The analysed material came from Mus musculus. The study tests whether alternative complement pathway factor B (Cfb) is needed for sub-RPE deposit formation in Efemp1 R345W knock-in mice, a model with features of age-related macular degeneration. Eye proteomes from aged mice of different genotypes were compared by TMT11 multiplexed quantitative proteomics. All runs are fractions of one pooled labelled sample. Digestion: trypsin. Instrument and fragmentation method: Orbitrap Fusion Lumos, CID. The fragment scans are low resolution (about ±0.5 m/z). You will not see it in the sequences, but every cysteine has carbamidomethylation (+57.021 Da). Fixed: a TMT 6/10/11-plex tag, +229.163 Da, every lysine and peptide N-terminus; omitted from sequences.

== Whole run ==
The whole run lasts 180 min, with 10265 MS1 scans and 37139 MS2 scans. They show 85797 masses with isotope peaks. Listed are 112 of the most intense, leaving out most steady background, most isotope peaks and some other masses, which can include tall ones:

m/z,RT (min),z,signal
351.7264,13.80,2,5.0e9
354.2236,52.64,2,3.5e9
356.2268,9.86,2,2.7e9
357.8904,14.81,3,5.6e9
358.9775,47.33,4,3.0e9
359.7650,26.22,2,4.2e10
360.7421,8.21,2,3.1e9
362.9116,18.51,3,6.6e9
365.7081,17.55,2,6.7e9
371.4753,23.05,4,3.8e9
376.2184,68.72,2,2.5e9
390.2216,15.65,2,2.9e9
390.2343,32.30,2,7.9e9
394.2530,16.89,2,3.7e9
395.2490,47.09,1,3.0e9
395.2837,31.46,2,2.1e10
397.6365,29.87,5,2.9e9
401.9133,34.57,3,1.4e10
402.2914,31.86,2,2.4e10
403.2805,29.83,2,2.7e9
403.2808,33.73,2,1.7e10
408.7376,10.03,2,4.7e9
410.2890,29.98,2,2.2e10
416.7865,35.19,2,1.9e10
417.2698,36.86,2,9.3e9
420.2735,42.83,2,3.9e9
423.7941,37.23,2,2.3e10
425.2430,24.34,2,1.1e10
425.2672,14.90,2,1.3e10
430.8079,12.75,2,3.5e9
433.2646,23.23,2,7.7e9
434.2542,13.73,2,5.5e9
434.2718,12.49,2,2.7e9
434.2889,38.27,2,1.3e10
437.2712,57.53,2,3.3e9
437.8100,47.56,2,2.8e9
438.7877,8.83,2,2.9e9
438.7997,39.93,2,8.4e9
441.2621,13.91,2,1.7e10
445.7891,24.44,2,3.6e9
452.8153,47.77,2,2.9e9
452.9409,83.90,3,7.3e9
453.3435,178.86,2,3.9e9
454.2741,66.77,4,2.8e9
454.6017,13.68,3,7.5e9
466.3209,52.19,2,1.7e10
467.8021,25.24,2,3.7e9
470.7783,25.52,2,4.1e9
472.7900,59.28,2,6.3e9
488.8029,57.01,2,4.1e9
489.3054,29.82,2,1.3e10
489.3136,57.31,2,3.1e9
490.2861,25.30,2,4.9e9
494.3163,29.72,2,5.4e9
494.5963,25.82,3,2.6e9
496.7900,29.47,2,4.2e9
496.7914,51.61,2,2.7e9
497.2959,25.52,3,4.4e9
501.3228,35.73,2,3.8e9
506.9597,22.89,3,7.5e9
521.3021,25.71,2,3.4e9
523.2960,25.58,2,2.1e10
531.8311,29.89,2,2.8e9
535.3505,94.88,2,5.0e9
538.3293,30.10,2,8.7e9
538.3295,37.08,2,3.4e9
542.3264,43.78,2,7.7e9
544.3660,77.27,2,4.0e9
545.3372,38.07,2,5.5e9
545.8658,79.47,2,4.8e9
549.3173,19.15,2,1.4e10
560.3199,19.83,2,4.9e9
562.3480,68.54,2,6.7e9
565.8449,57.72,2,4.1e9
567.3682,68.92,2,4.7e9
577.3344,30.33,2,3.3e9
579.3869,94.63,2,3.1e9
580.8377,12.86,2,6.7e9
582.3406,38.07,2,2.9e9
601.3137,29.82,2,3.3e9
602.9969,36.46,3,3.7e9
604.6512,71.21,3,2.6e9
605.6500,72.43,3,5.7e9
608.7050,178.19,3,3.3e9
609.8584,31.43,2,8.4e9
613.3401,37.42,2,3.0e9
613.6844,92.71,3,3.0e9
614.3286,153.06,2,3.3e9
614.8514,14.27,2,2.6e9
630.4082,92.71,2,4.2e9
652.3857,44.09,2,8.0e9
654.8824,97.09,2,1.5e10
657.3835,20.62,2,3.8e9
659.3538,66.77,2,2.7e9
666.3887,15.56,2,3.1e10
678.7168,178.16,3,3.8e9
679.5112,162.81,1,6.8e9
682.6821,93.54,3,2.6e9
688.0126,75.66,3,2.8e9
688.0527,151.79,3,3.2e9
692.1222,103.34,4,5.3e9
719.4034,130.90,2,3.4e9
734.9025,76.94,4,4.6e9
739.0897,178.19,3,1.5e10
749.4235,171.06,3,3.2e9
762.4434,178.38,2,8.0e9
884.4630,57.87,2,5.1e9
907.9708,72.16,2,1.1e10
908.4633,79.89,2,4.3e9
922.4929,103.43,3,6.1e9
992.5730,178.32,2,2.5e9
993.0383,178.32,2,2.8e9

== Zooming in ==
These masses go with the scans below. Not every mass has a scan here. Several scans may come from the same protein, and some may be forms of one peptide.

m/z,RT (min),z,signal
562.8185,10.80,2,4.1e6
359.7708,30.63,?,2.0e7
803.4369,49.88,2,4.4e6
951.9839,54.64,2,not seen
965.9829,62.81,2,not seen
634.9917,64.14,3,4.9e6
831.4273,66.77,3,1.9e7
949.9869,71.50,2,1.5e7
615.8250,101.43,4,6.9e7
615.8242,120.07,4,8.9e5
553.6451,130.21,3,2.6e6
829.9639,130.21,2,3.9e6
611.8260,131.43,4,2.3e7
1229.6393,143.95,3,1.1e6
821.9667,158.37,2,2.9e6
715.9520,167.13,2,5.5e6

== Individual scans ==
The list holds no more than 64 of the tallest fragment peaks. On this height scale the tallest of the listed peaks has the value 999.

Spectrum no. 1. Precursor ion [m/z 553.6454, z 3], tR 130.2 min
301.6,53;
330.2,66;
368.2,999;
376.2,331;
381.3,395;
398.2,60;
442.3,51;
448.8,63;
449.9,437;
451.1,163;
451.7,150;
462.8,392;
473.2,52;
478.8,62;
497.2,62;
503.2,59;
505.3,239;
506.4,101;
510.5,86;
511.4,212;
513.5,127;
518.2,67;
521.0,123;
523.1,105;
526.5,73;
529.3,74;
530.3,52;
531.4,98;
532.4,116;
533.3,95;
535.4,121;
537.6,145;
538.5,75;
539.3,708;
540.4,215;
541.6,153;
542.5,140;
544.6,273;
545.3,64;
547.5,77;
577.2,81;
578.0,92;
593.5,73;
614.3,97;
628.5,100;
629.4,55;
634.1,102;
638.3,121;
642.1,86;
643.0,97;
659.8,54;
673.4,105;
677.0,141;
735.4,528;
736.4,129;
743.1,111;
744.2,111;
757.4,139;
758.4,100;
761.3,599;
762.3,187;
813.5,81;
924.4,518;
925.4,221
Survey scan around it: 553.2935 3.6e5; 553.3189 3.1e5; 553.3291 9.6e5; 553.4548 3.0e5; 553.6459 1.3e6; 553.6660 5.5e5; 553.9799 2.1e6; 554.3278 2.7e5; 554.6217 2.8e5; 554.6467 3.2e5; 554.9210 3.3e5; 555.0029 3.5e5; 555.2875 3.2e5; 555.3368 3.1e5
Rank 1: AEALM(ox)YPVYK
Conf.: very high, 99%
Lower-ranked matches: -
Protein: Stromelysin-1 (Mmp3, P28862)
Assigned peaks: 376.2 [y1 +K]; 539.3 [y2 +Y]; 638.3 [y3 +V]; 735.4 [y4 +P]; 368.2 [y4(2+)]; 449.9 [y5(2+) +Y]; 614.3 [b4]; 761.3 [b5 +M(ox)]; 381.3 [b5(2+)]; 924.4 [b6 +Y]; 462.8 [b6(2+)]; 511.4 [b7(2+) +P]; 473.2 [a3]; 540.4 [y2 13C]; 736.4 [y4 13C]; 762.3 [b5 13C]; 925.4 [b6 13C]

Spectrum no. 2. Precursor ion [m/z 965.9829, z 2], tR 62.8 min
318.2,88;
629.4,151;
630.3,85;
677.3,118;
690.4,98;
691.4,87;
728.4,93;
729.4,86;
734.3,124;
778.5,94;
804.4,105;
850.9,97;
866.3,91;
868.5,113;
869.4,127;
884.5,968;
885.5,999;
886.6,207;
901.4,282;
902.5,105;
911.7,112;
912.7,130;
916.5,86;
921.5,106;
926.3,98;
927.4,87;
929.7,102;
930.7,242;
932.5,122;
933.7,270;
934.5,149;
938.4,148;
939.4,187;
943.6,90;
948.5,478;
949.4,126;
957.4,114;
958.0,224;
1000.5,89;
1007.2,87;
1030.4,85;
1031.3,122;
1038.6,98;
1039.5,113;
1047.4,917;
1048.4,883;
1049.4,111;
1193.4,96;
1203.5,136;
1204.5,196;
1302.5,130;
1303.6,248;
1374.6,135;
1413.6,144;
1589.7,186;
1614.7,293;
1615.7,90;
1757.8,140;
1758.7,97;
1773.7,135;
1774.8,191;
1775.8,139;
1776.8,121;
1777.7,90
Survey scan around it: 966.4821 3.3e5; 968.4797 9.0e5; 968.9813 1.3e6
Rank 1: AW(diox)GNNQDGVVASQPAR
Conf.: very low, 35%
Lower-ranked matches: -
Protein: Synaptosomal-associated protein 25 (Snap25, P60879), if the peptide is right
Assigned peaks: 629.4 [y6]; 728.4 [y7 +V]; 884.5 [y9 +GV]; 690.4 [b4]; 804.4 [b5 +N]; 932.5 [b6 +Q]; 1047.4 [b7 +D]; 1203.5 [b9 +GV]; 1302.5 [b10 +V]; 1030.4 [b7-NH3]

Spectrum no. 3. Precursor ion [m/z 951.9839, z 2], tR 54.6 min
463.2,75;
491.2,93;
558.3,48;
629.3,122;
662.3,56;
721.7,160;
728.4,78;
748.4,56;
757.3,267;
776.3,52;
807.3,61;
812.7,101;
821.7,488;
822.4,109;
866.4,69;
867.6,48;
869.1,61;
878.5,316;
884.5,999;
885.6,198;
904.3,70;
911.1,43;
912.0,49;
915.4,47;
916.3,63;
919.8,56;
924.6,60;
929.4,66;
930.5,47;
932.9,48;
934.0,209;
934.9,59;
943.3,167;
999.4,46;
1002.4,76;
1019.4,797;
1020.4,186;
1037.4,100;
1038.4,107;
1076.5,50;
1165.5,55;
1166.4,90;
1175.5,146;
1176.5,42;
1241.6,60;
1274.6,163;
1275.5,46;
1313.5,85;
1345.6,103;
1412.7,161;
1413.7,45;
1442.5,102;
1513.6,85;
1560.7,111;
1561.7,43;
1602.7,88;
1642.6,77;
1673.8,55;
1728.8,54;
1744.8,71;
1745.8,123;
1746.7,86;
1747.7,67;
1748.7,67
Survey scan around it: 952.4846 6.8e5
Rank 1: AW(kyn)GNNQDGVVASQPAR
Conf.: high, 90%
Lower-ranked matches: -
Protein: Synaptosomal-associated protein 25 (Snap25, P60879)
Assigned peaks: 558.3 [y5]; 629.3 [y6 +A]; 728.4 [y7 +V]; 884.5 [y9 +GV]; 999.4 [y10 +D]; 1241.6 [y12 +NQ]; 1412.7 [y14 +GN]; 1602.7 [y15 +W(kyn)]; 491.2 [b2 +AW(kyn)]; 662.3 [b4 +GN]; 776.3 [b5 +N]; 904.3 [b6 +Q]; 1019.4 [b7 +D]; 1076.5 [b8 +G]; 1175.5 [b9 +V]; 1274.6 [b10 +V]; 1345.6 [b11 +A]; 1560.7 [b13 +SQ]; 1728.8 [b15 +PA]; 866.4 [y9-H2O]; 1002.4 [b7-NH3]; 463.2 [a2]; 748.4 [a5]; 867.6 [y9-H2O 13C]; 885.6 [y9 13C]; 1020.4 [b7 13C]; 1176.5 [b9 13C]; 1275.5 [b10 13C]; 1413.7 [y14 13C]; 1561.7 [b13 13C]

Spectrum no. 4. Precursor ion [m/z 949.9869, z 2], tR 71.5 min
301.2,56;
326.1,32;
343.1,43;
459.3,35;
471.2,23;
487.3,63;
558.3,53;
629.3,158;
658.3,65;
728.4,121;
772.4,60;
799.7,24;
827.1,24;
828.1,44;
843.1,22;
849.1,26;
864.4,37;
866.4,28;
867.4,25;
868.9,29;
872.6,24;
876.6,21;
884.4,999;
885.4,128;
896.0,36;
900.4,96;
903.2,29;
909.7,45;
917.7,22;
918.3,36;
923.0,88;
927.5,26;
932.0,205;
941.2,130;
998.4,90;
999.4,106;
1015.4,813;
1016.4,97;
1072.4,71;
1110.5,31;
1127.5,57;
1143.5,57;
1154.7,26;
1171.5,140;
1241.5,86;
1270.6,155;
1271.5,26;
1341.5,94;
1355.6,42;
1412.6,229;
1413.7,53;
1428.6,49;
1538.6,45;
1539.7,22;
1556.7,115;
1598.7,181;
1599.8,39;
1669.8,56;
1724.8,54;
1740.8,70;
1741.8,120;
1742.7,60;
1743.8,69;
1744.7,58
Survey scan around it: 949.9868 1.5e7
Relative to scan 3, this peptide measures about 3.99 Da lighter. The peaks in common include scan 3's y5, y6, y7, y9, y10, y12 and y14. Moved by the same mass: that scan's b2 to 487.3, b4 to 658.3, b5 to 772.4, b6 to 900.4, b7 to 1015.4.
Rank 1: AWGNNQDGVVASQPAR
Conf.: very high, 99%
Lower-ranked matches: -
Protein: Synaptosomal-associated protein 25 (Snap25, P60879)
Assigned peaks: 343.1 [y3 +PAR]; 471.2 [y4 +Q]; 558.3 [y5 +S]; 629.3 [y6 +A]; 728.4 [y7 +V]; 884.4 [y9 +GV]; 999.4 [y10 +D]; 1127.5 [y11 +Q]; 1241.5 [y12 +N]; 1355.6 [y13 +N]; 1412.6 [y14 +G]; 1598.7 [y15 +W]; 301.2 [b1 +A]; 487.3 [b2 +W]; 658.3 [b4 +GN]; 772.4 [b5 +N]; 900.4 [b6 +Q]; 1015.4 [b7 +D]; 1072.4 [b8 +G]; 1171.5 [b9 +V]; 1270.6 [b10 +V]; 1341.5 [b11 +A]; 1428.6 [b12 +S]; 1556.7 [b13 +Q]; 1724.8 [b15 +PA]; 326.1 [y3-NH3]; 866.4 [y9-H2O]; 1110.5 [y11-NH3]; 998.4 [b7-NH3]; 459.3 [a2]; 872.6 [a6]; 1143.5 [a9]; 941.2 [parent-H2O(2+)]; 885.4 [y9 13C]; 1016.4 [b7 13C]; 1271.5 [b10 13C]; 1413.7 [y14 13C]; 1599.8 [y15 13C]

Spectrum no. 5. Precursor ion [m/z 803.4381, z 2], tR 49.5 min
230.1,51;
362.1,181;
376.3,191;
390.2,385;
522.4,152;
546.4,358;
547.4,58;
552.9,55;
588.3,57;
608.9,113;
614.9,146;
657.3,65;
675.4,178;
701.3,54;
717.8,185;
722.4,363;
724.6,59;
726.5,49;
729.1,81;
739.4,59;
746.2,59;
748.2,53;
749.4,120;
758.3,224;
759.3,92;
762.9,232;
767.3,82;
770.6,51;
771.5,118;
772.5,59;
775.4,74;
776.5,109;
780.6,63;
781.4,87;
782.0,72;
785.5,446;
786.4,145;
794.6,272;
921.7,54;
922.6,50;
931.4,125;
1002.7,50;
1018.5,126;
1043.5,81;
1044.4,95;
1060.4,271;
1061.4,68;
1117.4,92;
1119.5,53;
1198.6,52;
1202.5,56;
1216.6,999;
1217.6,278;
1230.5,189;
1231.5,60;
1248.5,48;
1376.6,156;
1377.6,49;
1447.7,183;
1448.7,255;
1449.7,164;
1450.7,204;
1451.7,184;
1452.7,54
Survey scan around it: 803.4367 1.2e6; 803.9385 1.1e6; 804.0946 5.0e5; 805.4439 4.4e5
Rank 1: CPTSQQEGLK
Conf.: very high, 99%
Lower-ranked matches: -
Protein: Collagen alpha-1(XVI) chain (Col16a1, Q8BLX7)
Assigned peaks: 376.3 [y1 +K]; 546.4 [y3 +GL]; 1018.5 [y7]; 1119.5 [y8 +T]; 1216.6 [y9 +P]; 608.9 [y9(2+)]; 390.2 [b1 +C]; 588.3 [b3 +PT]; 1060.4 [b7]; 1117.4 [b8 +G]; 1230.5 [b9 +L]; 1198.6 [y9-H2O]; 657.3 [b4-H2O]; 1043.5 [b7-NH3]; 362.1 [a1]; 775.4 [a5]; 1202.5 [a9]; 675.4 [y4 or b4]; 785.5 [b5-H2O or y5-H2O]; 931.4 [b6 or y6]; 794.6 [parent-H2O(2+)]; 547.4 [y3 13C]; 1061.4 [b7 13C]; 1217.6 [y9 13C]; 1231.5 [b9 13C]

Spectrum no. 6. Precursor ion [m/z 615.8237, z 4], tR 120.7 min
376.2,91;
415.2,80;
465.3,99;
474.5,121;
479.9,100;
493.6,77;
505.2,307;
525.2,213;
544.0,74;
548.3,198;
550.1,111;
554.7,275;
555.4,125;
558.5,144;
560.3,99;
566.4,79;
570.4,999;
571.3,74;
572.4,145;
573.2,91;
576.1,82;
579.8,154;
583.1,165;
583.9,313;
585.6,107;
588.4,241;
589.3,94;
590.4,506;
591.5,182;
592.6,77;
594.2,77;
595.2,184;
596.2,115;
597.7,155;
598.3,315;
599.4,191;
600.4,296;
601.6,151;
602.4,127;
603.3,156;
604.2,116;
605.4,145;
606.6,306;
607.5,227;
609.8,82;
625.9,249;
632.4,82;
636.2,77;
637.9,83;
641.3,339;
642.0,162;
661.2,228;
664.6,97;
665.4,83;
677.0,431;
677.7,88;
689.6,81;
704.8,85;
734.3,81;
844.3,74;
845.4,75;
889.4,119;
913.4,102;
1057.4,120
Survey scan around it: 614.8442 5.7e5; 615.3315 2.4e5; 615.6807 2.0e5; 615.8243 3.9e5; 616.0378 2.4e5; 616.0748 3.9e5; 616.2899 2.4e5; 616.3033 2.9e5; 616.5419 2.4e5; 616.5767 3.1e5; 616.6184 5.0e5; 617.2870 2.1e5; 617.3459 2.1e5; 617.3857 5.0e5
Rank 1: MQFPM(ox)EVAAAP(ox)GRP(ox)GPP(ox)GK
Conf.: low, 40%
Lower-ranked matches: MQFP(ox)MEVAAAP(ox)GRP(ox)GPP(ox)GK, very low, 10%; MQFPM(ox)EVAAAPGRP(ox)GP(ox)P(ox)GK, very low, 10%
The peaks do not settle the modification site.
Protein: Collagen alpha-1(XVI) chain (Col16a1, Q8BLX7), if the peptide is right
Assigned peaks (first sequence): 376.2 [y1 +K]; 570.4 [y9(2+)]; 641.3 [y11(2+) +AA]; 677.0 [y12(2+) +A]; 636.2 [b3 +MQF]; 590.4 [b8(2+)]; 625.9 [b9(2+) +A]; 415.2 [y2-H2O]

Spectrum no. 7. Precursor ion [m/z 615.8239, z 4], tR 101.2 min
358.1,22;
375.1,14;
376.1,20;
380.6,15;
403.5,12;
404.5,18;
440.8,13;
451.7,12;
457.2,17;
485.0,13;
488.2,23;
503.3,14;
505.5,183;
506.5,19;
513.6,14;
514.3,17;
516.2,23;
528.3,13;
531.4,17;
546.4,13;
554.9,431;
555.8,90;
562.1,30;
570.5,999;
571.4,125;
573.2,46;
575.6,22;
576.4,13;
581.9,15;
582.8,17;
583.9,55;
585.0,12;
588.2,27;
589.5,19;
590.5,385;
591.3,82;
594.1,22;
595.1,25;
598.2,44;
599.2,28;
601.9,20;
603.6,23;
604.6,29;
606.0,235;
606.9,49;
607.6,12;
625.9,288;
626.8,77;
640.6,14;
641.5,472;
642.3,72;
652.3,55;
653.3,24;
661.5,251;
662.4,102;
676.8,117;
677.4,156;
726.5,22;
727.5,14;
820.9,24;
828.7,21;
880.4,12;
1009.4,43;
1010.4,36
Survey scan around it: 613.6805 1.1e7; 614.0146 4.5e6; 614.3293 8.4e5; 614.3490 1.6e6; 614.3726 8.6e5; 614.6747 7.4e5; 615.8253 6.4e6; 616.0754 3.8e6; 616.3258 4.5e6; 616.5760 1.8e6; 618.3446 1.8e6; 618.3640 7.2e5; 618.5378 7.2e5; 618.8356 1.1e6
Rank 1: M(ox)QFPMEVAAAP(ox)GRP(ox)GPP(ox)GK
Conf.: low, 60%
Lower-ranked matches: M(ox)QFPMEVAAAP(ox)GRPGP(ox)P(ox)GK, very low, 5%
The peaks do not settle the modification site.
Protein: Collagen alpha-1(XVI) chain (Col16a1, Q8BLX7), if the peptide is right
Assigned peaks (first sequence): 570.5 [y9(2+)]; 606.0 [y10(2+) +A]; 641.5 [y11(2+) +A]; 676.8 [y12(2+) +A]; 726.5 [y13(2+) +V]; 652.3 [b3 +M(ox)QF]; 1009.4 [b6 +PME]; 554.9 [b7(2+) +V]; 590.5 [b8(2+) +A]; 625.9 [b9(2+) +A]; 661.5 [b10(2+) +A]; 488.2 [b2-NH3]; 505.5 [b2 or b6(2+)]; 653.3 [b3 13C]

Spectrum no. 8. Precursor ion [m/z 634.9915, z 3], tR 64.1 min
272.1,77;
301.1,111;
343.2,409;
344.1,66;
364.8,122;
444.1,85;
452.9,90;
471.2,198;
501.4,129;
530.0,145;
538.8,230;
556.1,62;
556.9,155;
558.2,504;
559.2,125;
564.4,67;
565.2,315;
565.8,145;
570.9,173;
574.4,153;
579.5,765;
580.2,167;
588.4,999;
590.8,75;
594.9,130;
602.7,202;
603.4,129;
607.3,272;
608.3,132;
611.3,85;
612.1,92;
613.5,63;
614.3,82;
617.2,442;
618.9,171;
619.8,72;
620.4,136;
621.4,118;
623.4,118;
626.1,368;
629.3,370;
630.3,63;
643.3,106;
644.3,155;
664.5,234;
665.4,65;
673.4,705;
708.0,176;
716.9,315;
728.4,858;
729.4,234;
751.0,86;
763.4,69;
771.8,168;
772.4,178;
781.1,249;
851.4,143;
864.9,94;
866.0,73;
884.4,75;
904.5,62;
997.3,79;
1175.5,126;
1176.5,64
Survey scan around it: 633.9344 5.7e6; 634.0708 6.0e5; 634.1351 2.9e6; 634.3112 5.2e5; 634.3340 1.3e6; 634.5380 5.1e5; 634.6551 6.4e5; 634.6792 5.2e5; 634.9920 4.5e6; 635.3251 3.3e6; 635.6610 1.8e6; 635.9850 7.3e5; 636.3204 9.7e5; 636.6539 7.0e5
Same neutral mass as scan 3, at another charge, but 9 min later. Recurring here: scan 3's b6, b9, y5, y6, y7 and y9.
Rank 1: AW(kyn)GNNQDGVVASQPAR
Conf.: moderate, 75%
Lower-ranked matches: -
Protein: Synaptosomal-associated protein 25 (Snap25, P60879), if the peptide is right
Assigned peaks: 343.2 [y3 +PAR]; 471.2 [y4 +Q]; 558.2 [y5 +S]; 629.3 [y6 +A]; 728.4 [y7 +V]; 364.8 [y7(2+)]; 884.4 [y9 +GV]; 564.4 [y11(2+) +QD]; 301.1 [b1 +A]; 904.5 [b6]; 538.8 [b8(2+) +DG]; 1175.5 [b9 +V]; 588.4 [b9(2+)]; 673.4 [b11(2+) +VA]; 716.9 [b12(2+) +S]; 781.1 [b13(2+) +Q]; 864.9 [b15(2+) +PA]; 611.3 [y6-H2O]; 644.3 [b4-H2O]; 579.5 [b9-H2O(2+)]; 664.5 [b11-H2O(2+)]; 708.0 [b12-H2O(2+)]; 559.2 [y5 13C]; 630.3 [y6 13C]; 729.4 [y7 13C]; 1176.5 [b9 13C]

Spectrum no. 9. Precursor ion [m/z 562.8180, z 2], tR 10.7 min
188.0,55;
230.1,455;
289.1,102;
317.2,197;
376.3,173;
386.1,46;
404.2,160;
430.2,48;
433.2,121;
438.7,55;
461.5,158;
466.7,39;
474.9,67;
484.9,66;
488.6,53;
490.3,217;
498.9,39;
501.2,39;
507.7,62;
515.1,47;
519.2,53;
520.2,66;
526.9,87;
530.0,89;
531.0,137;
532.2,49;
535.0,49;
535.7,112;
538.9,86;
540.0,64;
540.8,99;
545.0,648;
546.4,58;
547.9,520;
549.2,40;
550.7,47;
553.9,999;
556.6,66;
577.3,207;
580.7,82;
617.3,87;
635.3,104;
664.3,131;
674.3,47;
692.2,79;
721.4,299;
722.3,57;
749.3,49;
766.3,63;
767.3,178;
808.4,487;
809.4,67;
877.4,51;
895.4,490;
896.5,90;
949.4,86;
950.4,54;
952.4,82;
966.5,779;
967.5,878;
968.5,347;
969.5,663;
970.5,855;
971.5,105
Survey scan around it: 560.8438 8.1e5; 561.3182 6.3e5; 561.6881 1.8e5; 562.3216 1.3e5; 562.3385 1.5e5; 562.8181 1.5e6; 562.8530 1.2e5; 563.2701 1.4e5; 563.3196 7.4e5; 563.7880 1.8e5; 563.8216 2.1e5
Rank 1: SSGSSGGK
Conf.: very high, 99%
Lower-ranked matches: -
Protein: Apoptosis-inducing factor 1, mitochondrial (Aifm1, Q9Z0X1)
Assigned peaks: 376.3 [y1 +K]; 490.3 [y3 +GG]; 577.3 [y4 +S]; 664.3 [y5 +S]; 721.4 [y6 +G]; 808.4 [y7 +S]; 317.2 [b1 +S]; 404.2 [b2 +S]; 635.3 [b5 +GSS]; 692.2 [b6 +G]; 749.3 [b7 +G]; 386.1 [b2-H2O]; 617.3 [b5-H2O]; 674.3 [b6-H2O]; 289.1 [a1 or y4(2+)]; 433.2 [y2 or a3]; 553.9 [parent-H2O(2+)]; 722.3 [y6 13C]; 809.4 [y7 13C]

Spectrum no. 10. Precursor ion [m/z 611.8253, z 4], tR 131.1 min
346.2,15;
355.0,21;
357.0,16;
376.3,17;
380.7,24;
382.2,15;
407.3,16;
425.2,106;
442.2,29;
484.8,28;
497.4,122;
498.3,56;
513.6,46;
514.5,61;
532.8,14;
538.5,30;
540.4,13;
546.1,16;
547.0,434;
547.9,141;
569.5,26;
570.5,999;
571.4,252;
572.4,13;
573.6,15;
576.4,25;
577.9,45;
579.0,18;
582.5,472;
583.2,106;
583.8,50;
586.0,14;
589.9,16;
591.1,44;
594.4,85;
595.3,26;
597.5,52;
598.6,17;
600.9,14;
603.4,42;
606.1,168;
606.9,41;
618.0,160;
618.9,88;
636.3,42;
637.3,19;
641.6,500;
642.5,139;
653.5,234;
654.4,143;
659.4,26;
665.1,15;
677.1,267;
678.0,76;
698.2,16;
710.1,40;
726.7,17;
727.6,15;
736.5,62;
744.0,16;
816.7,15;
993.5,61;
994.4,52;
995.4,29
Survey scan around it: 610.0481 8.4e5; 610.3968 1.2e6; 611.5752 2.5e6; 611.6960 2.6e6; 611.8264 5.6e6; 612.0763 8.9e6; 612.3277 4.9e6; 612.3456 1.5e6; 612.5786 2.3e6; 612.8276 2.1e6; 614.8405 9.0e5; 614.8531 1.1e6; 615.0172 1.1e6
Rank 1: MQFPMEVAAAP(ox)GRP(ox)GPP(ox)GK
Conf.: low, 40%
Lower-ranked matches: MQFPMEVAAAP(ox)GRPGP(ox)P(ox)GK, very low, 30%
The peaks do not settle the modification site.
Protein: Collagen alpha-1(XVI) chain (Col16a1, Q8BLX7), if the peptide is right
Assigned peaks (first sequence): 570.5 [y9(2+)]; 606.1 [y10(2+) +A]; 641.6 [y11(2+) +A]; 677.1 [y12(2+) +A]; 636.3 [b3 +MQF]; 993.5 [b6 +PME]; 497.4 [b6(2+)]; 547.0 [b7(2+) +V]; 582.5 [b8(2+) +A]; 618.0 [b9(2+) +A]; 653.5 [b10(2+) +A]; 710.1 [b11(2+) +P(ox)]; 637.3 [b3 13C]

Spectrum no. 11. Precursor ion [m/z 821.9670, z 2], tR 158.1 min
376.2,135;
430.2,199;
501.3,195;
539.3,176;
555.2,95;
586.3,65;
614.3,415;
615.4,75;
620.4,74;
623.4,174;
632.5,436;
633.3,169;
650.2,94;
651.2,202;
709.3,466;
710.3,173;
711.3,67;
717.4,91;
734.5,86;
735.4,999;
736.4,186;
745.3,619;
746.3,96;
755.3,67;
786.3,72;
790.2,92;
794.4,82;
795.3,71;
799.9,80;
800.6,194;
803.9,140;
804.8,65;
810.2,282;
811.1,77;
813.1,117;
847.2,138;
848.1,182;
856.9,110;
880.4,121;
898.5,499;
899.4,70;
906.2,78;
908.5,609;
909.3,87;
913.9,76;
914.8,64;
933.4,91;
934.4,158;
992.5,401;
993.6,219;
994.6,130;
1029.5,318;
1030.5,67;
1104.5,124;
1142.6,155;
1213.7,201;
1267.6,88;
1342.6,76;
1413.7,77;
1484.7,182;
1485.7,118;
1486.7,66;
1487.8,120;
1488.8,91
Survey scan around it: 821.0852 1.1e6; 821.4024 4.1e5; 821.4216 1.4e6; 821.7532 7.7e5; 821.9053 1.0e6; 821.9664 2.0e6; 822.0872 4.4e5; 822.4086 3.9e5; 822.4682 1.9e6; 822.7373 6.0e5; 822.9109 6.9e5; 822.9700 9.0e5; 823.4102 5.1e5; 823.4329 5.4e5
Compared with scan 1, the neutral mass is about 15.99 Da lighter. Shared peaks include that scan's b4, y1, y2 and y4. Moved by the same mass: that scan's b5 to 745.3, b6 to 908.5.
Rank 1: AEALMYPVYK
Conf.: very high, 99%
Lower-ranked matches: -
Protein: Stromelysin-1 (Mmp3, P28862)
Assigned peaks: 376.2 [y1 +K]; 539.3 [y2 +Y]; 735.4 [y4 +PV]; 898.5 [y5 +Y]; 1029.5 [y6 +M]; 1142.6 [y7 +L]; 1213.7 [y8 +A]; 1342.6 [y9 +E]; 430.2 [b2 +AE]; 501.3 [b3 +A]; 614.3 [b4 +L]; 745.3 [b5 +M]; 908.5 [b6 +Y]; 1104.5 [b8 +PV]; 1267.6 [b9 +Y]; 620.4 [y3-H2O]; 586.3 [a4]; 717.4 [y4-H2O or a5]; 880.4 [a6 or y5-H2O]; 813.1 [parent-H2O(2+)]; 615.4 [b4 13C]; 736.4 [y4 13C]; 746.3 [b5 13C]; 899.4 [y5 13C]; 909.3 [b6 13C]; 1030.5 [y6 13C]

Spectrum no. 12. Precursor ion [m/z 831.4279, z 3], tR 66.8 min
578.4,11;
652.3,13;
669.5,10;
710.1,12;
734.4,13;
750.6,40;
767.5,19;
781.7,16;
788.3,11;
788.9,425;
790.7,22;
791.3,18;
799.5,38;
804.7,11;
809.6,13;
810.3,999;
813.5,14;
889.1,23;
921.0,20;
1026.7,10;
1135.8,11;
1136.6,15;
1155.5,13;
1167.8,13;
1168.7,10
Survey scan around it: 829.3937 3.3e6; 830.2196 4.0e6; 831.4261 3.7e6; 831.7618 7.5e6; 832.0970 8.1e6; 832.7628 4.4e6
Rank 1: M(ox)QFPM(ox)EVAAAP(ox)GRP(ox)GP(ox)P(ox)GK
Conf.: very low, 25%
Lower-ranked matches: M(ox)QFP(ox)MEVAAAP(ox)GRP(ox)GP(ox)P(ox)GK, very low, 10%
The peaks do not settle the modification site.
Protein: Collagen alpha-1(XVI) chain (Col16a1, Q8BLX7), if the peptide is right
Assigned peaks (first sequence): 921.0 [y16(2+)]; 889.1 [b14(2+)]

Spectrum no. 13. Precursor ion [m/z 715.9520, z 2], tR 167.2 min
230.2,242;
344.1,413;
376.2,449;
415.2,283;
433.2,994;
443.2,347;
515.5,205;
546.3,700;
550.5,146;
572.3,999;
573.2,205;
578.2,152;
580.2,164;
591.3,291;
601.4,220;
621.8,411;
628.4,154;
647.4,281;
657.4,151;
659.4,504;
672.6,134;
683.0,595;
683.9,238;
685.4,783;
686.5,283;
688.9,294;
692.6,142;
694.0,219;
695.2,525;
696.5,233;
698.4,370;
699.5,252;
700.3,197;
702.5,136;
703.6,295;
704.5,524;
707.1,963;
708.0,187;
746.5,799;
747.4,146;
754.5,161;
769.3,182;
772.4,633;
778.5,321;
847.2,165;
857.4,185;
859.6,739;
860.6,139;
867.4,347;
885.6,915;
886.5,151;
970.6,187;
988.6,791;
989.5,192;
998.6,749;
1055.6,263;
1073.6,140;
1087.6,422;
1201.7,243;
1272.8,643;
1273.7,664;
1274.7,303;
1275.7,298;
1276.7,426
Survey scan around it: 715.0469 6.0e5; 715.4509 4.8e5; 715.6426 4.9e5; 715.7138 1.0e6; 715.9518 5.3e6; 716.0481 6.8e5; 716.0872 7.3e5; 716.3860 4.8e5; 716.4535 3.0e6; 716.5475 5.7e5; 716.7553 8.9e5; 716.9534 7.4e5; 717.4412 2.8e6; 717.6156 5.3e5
Rank 1: NVELSLLGK
Conf.: very high, 99%
Lower-ranked matches: -
Protein: Large ribosomal subunit protein uL6 (Rpl9, P51410)
Assigned peaks: 376.2 [y1 +K]; 433.2 [y2 +G]; 546.3 [y3 +L]; 659.4 [y4 +L]; 746.5 [y5 +S]; 859.6 [y6 +L]; 988.6 [y7 +E]; 1087.6 [y8 +V]; 344.1 [b1 +N]; 443.2 [b2 +V]; 572.3 [b3 +E]; 685.4 [b4 +L]; 772.4 [b5 +S]; 885.6 [b6 +L]; 998.6 [b7 +L]; 1055.6 [b8 +G]; 867.4 [b6-H2O]; 657.4 [a4]; 415.2 [a2 or y2-H2O]; 970.6 [y7-H2O or a7]; 707.1 [parent-H2O(2+)]; 573.2 [b3 13C]; 686.5 [b4 13C]; 747.4 [y5 13C]; 860.6 [y6 13C]; 886.5 [b6 13C]; 989.5 [y7 13C]

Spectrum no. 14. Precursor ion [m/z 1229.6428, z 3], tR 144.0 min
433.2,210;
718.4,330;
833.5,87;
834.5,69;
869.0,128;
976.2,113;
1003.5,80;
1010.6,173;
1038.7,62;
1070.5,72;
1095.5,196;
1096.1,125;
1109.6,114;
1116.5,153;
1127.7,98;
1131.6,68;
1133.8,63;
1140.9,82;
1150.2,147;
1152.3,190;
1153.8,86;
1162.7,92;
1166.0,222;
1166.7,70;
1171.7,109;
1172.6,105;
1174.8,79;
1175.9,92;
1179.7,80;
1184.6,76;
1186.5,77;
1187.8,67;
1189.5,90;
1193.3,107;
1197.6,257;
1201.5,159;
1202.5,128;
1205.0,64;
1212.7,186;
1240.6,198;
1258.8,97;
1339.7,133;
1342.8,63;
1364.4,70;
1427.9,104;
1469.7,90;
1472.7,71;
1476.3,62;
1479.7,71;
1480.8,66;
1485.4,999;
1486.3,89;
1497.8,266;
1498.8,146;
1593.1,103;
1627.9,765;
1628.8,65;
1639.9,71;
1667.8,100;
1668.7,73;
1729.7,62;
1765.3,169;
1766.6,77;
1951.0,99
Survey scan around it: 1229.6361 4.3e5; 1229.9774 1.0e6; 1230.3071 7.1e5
Rank 1: GSEGIRGPSGLP(ox)GSP(ox)GP(ox)P(ox)GPP(ox)GIQGPAGLDGLDGK
Conf.: very low, 35%
Lower-ranked matches: -
Protein: Collagen alpha-1(XVI) chain (Col16a1, Q8BLX7), if the peptide is right
Assigned peaks: 433.2 [y2 +GK]; 718.4 [y5 +GLD]; 833.5 [y6 +D]; 1003.5 [y8 +GL]; 1171.7 [y10 +PA]; 1639.9 [y15]; 869.0 [y16(2+) +P]; 1010.6 [y19(2+) +P(ox)P(ox)G]; 1095.5 [y21(2+) +P(ox)G]; 1593.1 [y32(2+)]; 1070.5 [b9]; 1127.7 [b10 +G]; 1240.6 [b11 +L]; 1497.8 [b14 +P(ox)GS]; 1667.8 [b16 +P(ox)G]; 1951.0 [b19 +P(ox)P(ox)G]; 976.2 [b19(2+)]; 1166.0 [b23(2+)]; 1258.8 [b25(2+) +QG]; 1342.8 [b27(2+) +PA]; 1427.9 [b29(2+) +GL]; 1485.4 [b30(2+) +D]; 1627.9 [b33(2+) +GLD]; 1339.7 [y12-NH3]; 1479.7 [b14-H2O]; 1476.3 [b30-H2O(2+)]; 1212.7 [a11]; 1109.6 [b22(2+) or b10-H2O]; 1469.7 [y13 or a14]; 1498.8 [b14 13C]; 1668.7 [b16 13C]

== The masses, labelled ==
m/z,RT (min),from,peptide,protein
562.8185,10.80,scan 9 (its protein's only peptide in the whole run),SSGSSGGK,Aifm1 (rests on one peptide)
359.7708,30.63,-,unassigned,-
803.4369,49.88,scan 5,CPTSQQEGLK,Col16a1
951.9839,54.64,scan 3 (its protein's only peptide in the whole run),AW(kyn)GNNQDGVVASQPAR,Snap25 (rests on one peptide)
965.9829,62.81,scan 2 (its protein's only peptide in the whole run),AW(diox)GNNQDGVVASQPAR (only a guess),"Snap25, if the peptide is right (rests on one peptide)"
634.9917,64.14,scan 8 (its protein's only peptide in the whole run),AW(kyn)GNNQDGVVASQPAR (uncertain),"Snap25, if the peptide is right (rests on one peptide)"
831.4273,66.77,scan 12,M(ox)QFPM(ox)EVAAAP(ox)GRP(ox)GP(ox)P(ox)GK (only a guess),"Col16a1, if the peptide is right"
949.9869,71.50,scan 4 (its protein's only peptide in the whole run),AWGNNQDGVVASQPAR,Snap25 (rests on one peptide)
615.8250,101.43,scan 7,M(ox)QFPMEVAAAP(ox)GRP(ox)GPP(ox)GK (uncertain),"Col16a1, if the peptide is right"
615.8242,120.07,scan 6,MQFPM(ox)EVAAAP(ox)GRP(ox)GPP(ox)GK (only a guess),"Col16a1, if the peptide is right"
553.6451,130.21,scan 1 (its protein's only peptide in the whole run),AEALM(ox)YPVYK,Mmp3 (rests on one peptide)
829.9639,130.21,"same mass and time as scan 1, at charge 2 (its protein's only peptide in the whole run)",AEALM(ox)YPVYK,Mmp3 (rests on one peptide)
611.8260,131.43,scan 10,MQFPMEVAAAP(ox)GRP(ox)GPP(ox)GK (only a guess),"Col16a1, if the peptide is right"
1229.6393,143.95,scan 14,GSEGIRGPSGLP(ox)GSP(ox)GP(ox)P(ox)GPP(ox)GIQGPAGLDGLDGK (only a guess),"Col16a1, if the peptide is right"
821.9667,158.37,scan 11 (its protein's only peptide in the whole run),AEALMYPVYK,Mmp3 (rests on one peptide)
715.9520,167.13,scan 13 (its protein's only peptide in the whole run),NVELSLLGK,Rpl9 (rests on one peptide)